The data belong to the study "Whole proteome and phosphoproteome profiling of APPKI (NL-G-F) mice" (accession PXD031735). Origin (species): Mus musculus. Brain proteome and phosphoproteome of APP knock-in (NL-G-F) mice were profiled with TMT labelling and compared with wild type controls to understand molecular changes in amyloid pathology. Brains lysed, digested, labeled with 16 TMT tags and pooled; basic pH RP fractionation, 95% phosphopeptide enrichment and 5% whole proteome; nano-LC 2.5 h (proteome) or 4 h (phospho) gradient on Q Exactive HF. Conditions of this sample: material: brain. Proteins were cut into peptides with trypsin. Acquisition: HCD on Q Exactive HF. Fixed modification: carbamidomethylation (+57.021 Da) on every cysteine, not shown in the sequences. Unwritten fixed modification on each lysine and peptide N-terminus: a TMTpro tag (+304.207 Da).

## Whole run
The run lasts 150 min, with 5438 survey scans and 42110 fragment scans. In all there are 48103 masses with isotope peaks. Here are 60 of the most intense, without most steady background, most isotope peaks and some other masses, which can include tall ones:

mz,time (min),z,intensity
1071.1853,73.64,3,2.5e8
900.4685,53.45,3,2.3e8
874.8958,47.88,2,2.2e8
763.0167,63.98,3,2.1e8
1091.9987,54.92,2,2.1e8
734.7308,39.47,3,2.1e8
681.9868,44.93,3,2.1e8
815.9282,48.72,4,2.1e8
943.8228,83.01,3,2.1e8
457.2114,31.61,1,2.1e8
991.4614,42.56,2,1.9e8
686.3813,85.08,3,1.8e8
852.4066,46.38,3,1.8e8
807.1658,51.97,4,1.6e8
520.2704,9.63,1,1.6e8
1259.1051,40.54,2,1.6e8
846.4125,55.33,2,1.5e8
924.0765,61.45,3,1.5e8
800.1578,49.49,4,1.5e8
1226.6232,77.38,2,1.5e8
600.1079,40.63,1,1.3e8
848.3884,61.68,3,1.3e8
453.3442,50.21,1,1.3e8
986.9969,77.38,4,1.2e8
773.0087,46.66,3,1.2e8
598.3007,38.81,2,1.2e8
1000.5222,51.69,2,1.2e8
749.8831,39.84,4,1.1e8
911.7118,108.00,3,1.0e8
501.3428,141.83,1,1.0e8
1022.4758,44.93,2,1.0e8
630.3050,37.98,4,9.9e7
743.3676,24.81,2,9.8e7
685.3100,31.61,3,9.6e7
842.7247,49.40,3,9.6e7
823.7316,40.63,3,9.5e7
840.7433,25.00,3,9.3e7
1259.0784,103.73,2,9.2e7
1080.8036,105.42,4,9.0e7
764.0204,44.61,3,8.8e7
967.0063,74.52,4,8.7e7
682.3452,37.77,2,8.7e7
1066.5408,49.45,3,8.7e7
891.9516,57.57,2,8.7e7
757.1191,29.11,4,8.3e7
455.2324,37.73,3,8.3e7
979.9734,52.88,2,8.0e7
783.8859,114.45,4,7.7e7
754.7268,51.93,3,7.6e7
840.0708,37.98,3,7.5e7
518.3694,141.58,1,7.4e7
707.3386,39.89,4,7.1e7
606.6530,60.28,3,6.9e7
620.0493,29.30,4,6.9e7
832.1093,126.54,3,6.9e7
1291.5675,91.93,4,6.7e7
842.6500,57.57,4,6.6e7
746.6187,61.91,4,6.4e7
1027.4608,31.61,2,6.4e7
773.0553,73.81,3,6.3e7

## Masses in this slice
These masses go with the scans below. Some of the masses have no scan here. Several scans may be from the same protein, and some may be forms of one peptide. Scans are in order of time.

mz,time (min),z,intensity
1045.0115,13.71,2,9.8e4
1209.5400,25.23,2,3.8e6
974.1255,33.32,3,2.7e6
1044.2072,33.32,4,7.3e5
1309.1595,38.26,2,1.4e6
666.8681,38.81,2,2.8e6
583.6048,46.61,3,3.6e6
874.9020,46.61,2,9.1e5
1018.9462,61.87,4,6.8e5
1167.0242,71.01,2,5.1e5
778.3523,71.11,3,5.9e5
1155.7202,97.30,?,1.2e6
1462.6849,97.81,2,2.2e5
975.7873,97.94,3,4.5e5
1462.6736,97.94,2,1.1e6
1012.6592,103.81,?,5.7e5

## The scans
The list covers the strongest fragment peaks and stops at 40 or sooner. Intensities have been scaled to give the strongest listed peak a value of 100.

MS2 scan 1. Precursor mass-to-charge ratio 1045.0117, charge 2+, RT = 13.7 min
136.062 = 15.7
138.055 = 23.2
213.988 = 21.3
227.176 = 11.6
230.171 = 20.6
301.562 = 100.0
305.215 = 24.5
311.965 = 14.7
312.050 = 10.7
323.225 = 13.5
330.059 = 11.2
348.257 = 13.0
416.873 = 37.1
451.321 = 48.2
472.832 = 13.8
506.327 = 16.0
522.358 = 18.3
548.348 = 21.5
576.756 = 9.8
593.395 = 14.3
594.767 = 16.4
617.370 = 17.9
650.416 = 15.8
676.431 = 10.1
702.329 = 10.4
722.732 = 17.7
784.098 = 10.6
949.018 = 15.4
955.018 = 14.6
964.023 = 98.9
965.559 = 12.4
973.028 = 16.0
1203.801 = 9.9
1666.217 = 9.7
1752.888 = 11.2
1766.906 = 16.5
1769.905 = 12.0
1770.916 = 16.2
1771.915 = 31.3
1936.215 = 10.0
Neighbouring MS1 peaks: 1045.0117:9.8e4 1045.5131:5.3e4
Shortlist:
* SRS(ph)ESETSTM(ox)AAK (50%)
* SRSES(ph)ETSTM(ox)AAK (15%)
* SRSESETS(ph)TM(ox)AAK (5%)
* SRSESET(ph)STM(ox)AAK (5%)
These differ only in where the modification sits.
Fragment ions for the leading candidate:
ion	m/z
tag ion	305.215
y1	451.321
y2	522.358
b2	548.348
y3	593.395
b3-H3PO4	617.370
y4-CH4SO	676.431
y7-CH4SO	965.559

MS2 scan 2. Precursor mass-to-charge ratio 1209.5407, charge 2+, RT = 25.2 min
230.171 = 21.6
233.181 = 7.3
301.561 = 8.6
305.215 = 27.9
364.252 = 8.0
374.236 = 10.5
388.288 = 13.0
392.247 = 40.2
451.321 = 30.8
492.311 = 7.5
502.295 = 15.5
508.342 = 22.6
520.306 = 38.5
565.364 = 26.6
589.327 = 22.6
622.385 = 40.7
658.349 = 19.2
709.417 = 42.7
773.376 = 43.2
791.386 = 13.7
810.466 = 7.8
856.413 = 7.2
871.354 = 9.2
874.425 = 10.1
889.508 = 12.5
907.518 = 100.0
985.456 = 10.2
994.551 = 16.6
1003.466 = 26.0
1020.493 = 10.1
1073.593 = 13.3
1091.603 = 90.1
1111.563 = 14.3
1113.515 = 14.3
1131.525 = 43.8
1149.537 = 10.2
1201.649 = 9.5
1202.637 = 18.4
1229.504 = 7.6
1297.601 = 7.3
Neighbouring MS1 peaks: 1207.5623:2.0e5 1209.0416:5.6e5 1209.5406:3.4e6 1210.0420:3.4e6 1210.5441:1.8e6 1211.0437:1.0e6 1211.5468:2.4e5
Shortlist:
* SQS(ph)SDT(ph)EQPSPTSGGGK (65%)
* SQSS(ph)DT(ph)EQPSPTSGGGK (15%)
* SQS(ph)S(ph)DTEQPSPTSGGGK (15%)
These differ only in where the modification sits.
Fragment ions for the leading candidate:
ion	m/z
tag ion	305.215
a1	364.252
b1	392.247
y1	451.321
a2	492.311
b2-H2O	502.295
y2	508.342
b2	520.306
y3	565.364
b3-H3PO4	589.327
y4	622.385
y5	709.417
b5-H3PO4	791.386
y6	810.466
b5-H2O	871.354
y7-H2O	889.508
y7	907.518
y8	994.551
y9-H2O	1073.593
y9	1091.603
y10-H2O	1201.649
y10-NH3	1202.637
b8-H3PO4	1229.504

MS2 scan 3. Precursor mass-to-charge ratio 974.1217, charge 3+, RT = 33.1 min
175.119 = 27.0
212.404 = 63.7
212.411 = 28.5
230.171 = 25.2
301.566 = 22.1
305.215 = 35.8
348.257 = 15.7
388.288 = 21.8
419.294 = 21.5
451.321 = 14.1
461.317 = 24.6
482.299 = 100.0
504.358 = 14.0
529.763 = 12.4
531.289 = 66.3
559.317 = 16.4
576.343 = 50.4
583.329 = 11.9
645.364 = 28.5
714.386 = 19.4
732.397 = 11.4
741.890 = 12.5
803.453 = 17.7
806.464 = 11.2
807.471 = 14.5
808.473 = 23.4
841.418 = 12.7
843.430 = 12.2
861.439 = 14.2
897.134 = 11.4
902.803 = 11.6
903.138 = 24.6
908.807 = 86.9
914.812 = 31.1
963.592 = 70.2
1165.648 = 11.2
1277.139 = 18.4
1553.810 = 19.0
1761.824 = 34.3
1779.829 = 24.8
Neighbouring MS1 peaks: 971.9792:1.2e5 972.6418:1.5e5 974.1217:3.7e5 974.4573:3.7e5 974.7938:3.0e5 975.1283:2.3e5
Shortlist:
* RDS(ph)SES(ph)QLASTESDKPTTGR (55%)
* RDSS(ph)ES(ph)QLASTESDKPTTGR (40%)
These differ only in where the modification sits.
Fragment ions for the leading candidate:
ion	m/z
y1	175.119
tag ion	305.215
b1	461.317
y6^2+	482.299
y5	531.289
b2-NH3	559.317
b2	576.343
y8^2+	583.329
b3-H3PO4	645.364
b4-H3PO4	732.397
y11^2+	741.890
b5-H3PO4	861.439
y6	963.592
y8	1165.648
y12	1553.810

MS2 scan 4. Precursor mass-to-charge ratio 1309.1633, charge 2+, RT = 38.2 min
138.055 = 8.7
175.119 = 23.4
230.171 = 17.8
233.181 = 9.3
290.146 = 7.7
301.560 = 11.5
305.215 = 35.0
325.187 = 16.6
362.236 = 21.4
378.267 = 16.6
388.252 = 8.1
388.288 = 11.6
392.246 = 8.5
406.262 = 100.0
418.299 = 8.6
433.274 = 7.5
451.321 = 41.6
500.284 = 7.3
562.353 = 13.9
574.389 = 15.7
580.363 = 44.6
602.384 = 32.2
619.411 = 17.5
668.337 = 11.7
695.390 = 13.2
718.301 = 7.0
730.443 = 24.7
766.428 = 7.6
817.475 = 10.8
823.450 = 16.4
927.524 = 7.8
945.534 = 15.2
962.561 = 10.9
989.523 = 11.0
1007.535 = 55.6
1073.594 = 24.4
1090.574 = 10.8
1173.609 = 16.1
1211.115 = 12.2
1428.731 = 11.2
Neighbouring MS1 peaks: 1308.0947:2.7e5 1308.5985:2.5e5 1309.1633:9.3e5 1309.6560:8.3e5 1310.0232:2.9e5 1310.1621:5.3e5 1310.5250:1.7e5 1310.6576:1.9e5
Shortlist:
* TPVQSQQPSATT(ph)PSGADEK (80%)
Fragment ions:
ion	m/z
tag ion	305.215
int. PVQ	325.187
a1	378.267
b1	406.262
y1	451.321
y2-H2O	562.353
a3	574.389
y2	580.363
b3	602.384
int. PVQSQQ	668.337
y3	695.390
b4	730.443
y4	766.428
b5	817.475
y5	823.450
b6-H2O	927.524
b6	945.534
y7-H2O	989.523
y7	1007.535
b7	1073.594
y8-H3PO4	1090.574

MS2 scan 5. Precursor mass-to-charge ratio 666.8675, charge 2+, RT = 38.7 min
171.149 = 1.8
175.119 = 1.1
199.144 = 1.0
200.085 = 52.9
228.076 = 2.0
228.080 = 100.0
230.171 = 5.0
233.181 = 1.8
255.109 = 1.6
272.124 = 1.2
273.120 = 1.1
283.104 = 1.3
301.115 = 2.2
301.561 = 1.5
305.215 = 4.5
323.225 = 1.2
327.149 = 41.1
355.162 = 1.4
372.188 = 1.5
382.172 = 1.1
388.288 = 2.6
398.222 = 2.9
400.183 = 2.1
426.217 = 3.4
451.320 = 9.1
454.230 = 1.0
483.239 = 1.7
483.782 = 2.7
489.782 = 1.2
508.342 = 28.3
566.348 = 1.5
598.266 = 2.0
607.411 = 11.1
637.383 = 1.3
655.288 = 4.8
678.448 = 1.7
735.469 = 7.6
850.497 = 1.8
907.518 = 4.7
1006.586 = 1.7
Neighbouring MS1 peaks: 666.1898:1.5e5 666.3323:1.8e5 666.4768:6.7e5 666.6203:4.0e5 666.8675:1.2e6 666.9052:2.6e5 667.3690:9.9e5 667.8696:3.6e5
Shortlist: unidentified

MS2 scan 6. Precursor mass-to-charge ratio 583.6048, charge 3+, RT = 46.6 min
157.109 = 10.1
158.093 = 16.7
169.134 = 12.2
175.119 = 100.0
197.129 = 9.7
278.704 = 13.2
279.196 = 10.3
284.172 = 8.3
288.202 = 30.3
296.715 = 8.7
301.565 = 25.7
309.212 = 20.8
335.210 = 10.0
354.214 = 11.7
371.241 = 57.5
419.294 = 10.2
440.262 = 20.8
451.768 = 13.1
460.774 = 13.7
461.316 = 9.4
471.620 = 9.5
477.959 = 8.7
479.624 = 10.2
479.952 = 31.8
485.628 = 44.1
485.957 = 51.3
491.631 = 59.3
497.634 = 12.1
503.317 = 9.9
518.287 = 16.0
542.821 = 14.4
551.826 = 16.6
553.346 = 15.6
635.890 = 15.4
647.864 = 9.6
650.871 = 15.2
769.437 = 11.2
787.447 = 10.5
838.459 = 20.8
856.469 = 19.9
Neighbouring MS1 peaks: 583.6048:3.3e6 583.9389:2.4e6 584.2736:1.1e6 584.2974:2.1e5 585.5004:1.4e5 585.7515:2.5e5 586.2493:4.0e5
Shortlist:
* RRS(ph)FS(ph)IS(ph)PVR (95%)
Fragment ions:
ion	m/z
y1-H2O	157.109
y1-NH3	158.093
y1	175.119
b2^2+	309.212
y3-NH3	354.214
y3	371.241
y4-H3PO4	440.262
b1	461.316
y5-H3PO4	553.346

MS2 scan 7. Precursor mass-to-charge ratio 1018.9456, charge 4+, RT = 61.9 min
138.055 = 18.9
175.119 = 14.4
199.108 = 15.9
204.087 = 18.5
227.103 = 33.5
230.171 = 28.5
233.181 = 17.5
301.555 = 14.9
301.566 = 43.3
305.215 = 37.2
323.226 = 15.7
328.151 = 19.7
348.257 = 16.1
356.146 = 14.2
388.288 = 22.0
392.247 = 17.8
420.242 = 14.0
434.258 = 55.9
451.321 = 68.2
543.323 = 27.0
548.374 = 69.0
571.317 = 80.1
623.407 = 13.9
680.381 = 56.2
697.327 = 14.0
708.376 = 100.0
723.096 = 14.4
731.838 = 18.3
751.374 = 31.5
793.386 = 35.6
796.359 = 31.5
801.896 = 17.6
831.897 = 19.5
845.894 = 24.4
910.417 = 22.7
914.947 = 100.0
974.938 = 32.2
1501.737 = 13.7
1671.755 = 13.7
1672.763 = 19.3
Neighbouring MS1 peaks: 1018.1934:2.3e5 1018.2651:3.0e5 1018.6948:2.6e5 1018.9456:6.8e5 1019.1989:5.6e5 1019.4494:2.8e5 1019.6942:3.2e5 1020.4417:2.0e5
Shortlist:
* EHHPEEGFS(ph)GSEVEEVPET(ph)PCGSHREEPK selected as M+2 (15%)
* EHHPEEGFS(ph)GSEVEEVPETPCGS(ph)HREEPK selected as M+2 (15%)
* EHHPEEGFS(ph)GS(ph)EVEEVPETPCGSHREEPK selected as M+2 (10%)
* EHHPEEGFSGSEVEEVPET(ph)PCGS(ph)HREEPK selected as M+2 (5%)
These differ only in where the modification sits.
Fragment ions for the leading candidate:
ion	m/z
tag ion	305.215
int. PEE	356.146
b1	434.258
y1	451.321
a2	543.323
y2	548.374
b2	571.317
a3	680.381
b10-H3PO4^2+	697.327
b3	708.376

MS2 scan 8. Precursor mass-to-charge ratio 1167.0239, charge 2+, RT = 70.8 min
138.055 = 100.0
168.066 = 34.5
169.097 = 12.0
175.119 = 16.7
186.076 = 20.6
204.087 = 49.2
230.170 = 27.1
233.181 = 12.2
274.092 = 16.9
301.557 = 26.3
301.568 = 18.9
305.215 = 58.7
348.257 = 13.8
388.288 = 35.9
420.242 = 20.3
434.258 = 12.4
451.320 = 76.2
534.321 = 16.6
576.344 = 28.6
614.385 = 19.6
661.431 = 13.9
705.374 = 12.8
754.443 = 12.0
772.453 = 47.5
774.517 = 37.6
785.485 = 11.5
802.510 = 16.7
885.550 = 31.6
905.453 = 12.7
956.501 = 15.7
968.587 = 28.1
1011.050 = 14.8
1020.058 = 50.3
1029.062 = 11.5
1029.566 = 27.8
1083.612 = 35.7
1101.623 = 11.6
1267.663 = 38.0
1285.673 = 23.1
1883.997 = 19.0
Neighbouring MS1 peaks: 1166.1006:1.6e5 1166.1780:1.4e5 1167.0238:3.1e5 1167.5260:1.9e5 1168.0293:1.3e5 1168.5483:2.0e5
Shortlist:
* DRLIT(ph)T(ph)DS(ph)DGTYK (95%)
Fragment ions:
ion	m/z
tag ion	305.215
b1	420.242
y1	451.320
b2	576.344
y2	614.385
a3	661.431
y4-H2O	754.443
y4	772.453
a4	774.517
b4-NH3	785.485
b4	802.510
b5-H3PO4	885.550
y6-H3PO4	956.501

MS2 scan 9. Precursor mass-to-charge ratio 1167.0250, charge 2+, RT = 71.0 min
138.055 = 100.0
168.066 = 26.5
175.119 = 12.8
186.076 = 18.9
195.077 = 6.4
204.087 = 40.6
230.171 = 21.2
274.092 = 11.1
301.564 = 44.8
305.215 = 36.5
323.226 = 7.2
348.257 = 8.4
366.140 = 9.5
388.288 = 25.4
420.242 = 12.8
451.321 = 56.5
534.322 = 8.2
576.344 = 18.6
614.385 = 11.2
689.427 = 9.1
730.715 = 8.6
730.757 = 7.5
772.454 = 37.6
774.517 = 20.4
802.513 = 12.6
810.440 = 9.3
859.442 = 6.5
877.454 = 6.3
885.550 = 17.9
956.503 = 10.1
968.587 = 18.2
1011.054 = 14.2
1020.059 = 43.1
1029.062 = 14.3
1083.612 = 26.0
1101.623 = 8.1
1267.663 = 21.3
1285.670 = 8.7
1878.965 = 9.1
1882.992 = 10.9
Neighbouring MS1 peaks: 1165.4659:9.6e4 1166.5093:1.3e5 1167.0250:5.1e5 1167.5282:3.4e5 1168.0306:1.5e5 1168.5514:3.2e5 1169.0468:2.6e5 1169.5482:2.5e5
The same precursor as scan 8 and at about the same time. Shared peaks include scan 8's b1, b2, b4, y1, y2 and y4.
Shortlist:
* DRLIT(ph)T(ph)DS(ph)DGTYK (95%)
Fragment ions:
ion	m/z
tag ion	305.215
b1	420.242
y1	451.321
b2	576.344
y2	614.385
b3	689.427
y4	772.454
a4	774.517
b4	802.513
b5-H3PO4	885.550
y6-H3PO4	956.503

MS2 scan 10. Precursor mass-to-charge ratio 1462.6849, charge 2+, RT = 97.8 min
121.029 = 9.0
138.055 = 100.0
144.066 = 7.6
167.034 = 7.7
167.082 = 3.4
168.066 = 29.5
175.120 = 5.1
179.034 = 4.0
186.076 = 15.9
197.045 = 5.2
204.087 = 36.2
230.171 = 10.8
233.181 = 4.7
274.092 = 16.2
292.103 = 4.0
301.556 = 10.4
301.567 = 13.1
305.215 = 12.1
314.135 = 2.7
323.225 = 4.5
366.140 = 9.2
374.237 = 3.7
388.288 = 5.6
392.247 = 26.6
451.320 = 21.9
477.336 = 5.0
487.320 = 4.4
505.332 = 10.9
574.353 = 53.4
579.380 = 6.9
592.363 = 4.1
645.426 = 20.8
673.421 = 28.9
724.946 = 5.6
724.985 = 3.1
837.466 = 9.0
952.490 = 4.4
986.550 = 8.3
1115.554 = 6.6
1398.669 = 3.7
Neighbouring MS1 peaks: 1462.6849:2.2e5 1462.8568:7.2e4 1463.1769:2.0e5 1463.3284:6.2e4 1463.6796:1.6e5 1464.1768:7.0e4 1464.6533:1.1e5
Shortlist:
* SLS(ph)VPTDSGVTS(ph)VDYDEEQK (50%)
* SLSVPT(ph)DSGVTS(ph)VDYDEEQK (10%)
* SLS(ph)VPTDSGVT(ph)SVDYDEEQK (10%)
* SLS(ph)VPTDS(ph)GVTSVDYDEEQK (5%)
These differ only in where the modification sits.
Fragment ions for the leading candidate:
ion	m/z
tag ion	305.215
int. PTD	314.135
b1	392.247
y1	451.320
a2	477.336
b2-H2O	487.320
b2	505.332
b3-H3PO4	574.353
y2	579.380
b4-H3PO4	673.421
y4	837.466
y5	952.490
b7-H3PO4	986.550
y6	1115.554
y9-H3PO4	1398.669

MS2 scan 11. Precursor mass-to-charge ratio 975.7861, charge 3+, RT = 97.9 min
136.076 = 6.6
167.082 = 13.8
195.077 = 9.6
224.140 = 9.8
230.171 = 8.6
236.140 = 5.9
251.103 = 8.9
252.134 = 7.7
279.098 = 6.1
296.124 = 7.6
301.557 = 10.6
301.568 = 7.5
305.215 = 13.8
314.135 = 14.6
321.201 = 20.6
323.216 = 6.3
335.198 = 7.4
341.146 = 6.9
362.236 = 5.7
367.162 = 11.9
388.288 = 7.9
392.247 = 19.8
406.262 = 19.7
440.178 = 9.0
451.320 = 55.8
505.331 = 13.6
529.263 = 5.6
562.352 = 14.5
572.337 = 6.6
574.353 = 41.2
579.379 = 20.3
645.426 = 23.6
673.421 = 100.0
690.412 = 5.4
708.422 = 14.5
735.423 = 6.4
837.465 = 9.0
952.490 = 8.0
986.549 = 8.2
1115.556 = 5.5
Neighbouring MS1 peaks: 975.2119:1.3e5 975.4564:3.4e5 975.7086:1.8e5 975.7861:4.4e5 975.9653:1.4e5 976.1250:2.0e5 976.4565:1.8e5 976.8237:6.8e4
Shortlist:
* SLS(ph)VPTDS(ph)GVTSVDYDEEQK selected as M+1 (40%)
* SLS(ph)VPTDSGVTS(ph)VDYDEEQK selected as M+1 (30%)
* SLS(ph)VPTDSGVT(ph)SVDYDEEQK selected as M+1 (25%)
These differ only in where the modification sits.
Fragment ions for the leading candidate:
ion	m/z
Imm-Y	136.076
int. DY-CO	251.103
int. DY	279.098
int. PTD-H2O	296.124
tag ion	305.215
int. PTD	314.135
b1	392.247
y1	451.320
b2	505.331
y2-NH3	562.352
b3-H3PO4	574.353
y2	579.379
b4-H3PO4	673.421
y3-H2O	690.412
y3	708.422
y4	837.465
y5	952.490
b7-H3PO4	986.549
y6	1115.556

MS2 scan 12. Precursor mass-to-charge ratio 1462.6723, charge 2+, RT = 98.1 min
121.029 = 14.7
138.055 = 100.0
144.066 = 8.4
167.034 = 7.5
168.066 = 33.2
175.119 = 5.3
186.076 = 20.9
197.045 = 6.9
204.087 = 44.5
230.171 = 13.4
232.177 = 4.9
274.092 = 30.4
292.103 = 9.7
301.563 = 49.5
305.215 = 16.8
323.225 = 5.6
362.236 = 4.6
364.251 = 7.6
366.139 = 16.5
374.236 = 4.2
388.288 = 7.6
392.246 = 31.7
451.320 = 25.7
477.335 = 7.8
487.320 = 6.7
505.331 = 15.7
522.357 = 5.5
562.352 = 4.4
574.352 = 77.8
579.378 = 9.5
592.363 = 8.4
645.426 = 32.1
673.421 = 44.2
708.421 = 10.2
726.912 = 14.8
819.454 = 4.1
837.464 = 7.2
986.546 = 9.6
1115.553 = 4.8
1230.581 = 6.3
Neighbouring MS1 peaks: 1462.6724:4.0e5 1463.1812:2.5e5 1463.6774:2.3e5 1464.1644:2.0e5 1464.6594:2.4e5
Shortlist:
* SLS(ph)VPTDSGVTS(ph)VDYDEEQK (30%)
* SLS(ph)VPTDS(ph)GVTSVDYDEEQK (30%)
* SLS(ph)VPTDSGVT(ph)SVDYDEEQK (20%)
* SLSVPT(ph)DSGVTS(ph)VDYDEEQK (5%)
These differ only in where the modification sits.
Fragment ions for the leading candidate:
ion	m/z
tag ion	305.215
a1	364.251
b1	392.246
y1	451.320
a2	477.335
b2-H2O	487.320
b2	505.331
y2-NH3	562.352
b3-H3PO4	574.352
y2	579.378
b4-H3PO4	673.421
y3	708.421
y4-H2O	819.454
y4	837.464
b7-H3PO4	986.546
y6	1115.553
y7	1230.581

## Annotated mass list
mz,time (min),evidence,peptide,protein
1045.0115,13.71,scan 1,SRS(ph)ESETSTM(ox)AAK (uncertain),"Ark2n, if the peptide is right"
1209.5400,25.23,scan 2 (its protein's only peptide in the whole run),SQS(ph)SDT(ph)EQPSPTSGGGK (site uncertain),Eif4b (rests on one peptide)
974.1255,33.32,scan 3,RDS(ph)SES(ph)QLASTESDKPTTGR (site uncertain),Ark2n
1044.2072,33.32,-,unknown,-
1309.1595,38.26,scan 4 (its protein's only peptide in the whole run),TPVQSQQPSATT(ph)PSGADEK (uncertain),"Psmd2, if the peptide is right (rests on one peptide)"
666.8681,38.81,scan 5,unknown,-
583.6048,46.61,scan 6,RRS(ph)FS(ph)IS(ph)PVR,Son
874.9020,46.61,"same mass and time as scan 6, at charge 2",RRS(ph)FS(ph)IS(ph)PVR,Son
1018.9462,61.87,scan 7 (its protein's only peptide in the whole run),EHHPEEGFS(ph)GSEVEEVPET(ph)PCGSHREEPK selected as M+2 (only a guess),"Tp53bp1, if the peptide is right (rests on one peptide)"
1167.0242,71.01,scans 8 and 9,DRLIT(ph)T(ph)DS(ph)DGTYK,Kiaa1549
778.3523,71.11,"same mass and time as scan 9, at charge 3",DRLIT(ph)T(ph)DS(ph)DGTYK,Kiaa1549
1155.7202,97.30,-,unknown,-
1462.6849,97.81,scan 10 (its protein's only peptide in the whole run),SLS(ph)VPTDSGVTS(ph)VDYDEEQK (uncertain),"Nhsl2, if the peptide is right (rests on one peptide)"
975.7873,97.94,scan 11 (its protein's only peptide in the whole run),SLS(ph)VPTDS(ph)GVTSVDYDEEQK selected as M+1 (site uncertain),Nhsl2 (rests on one peptide)
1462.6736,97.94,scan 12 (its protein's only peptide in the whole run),SLS(ph)VPTDSGVTS(ph)VDYDEEQK (site uncertain),Nhsl2 (rests on one peptide)
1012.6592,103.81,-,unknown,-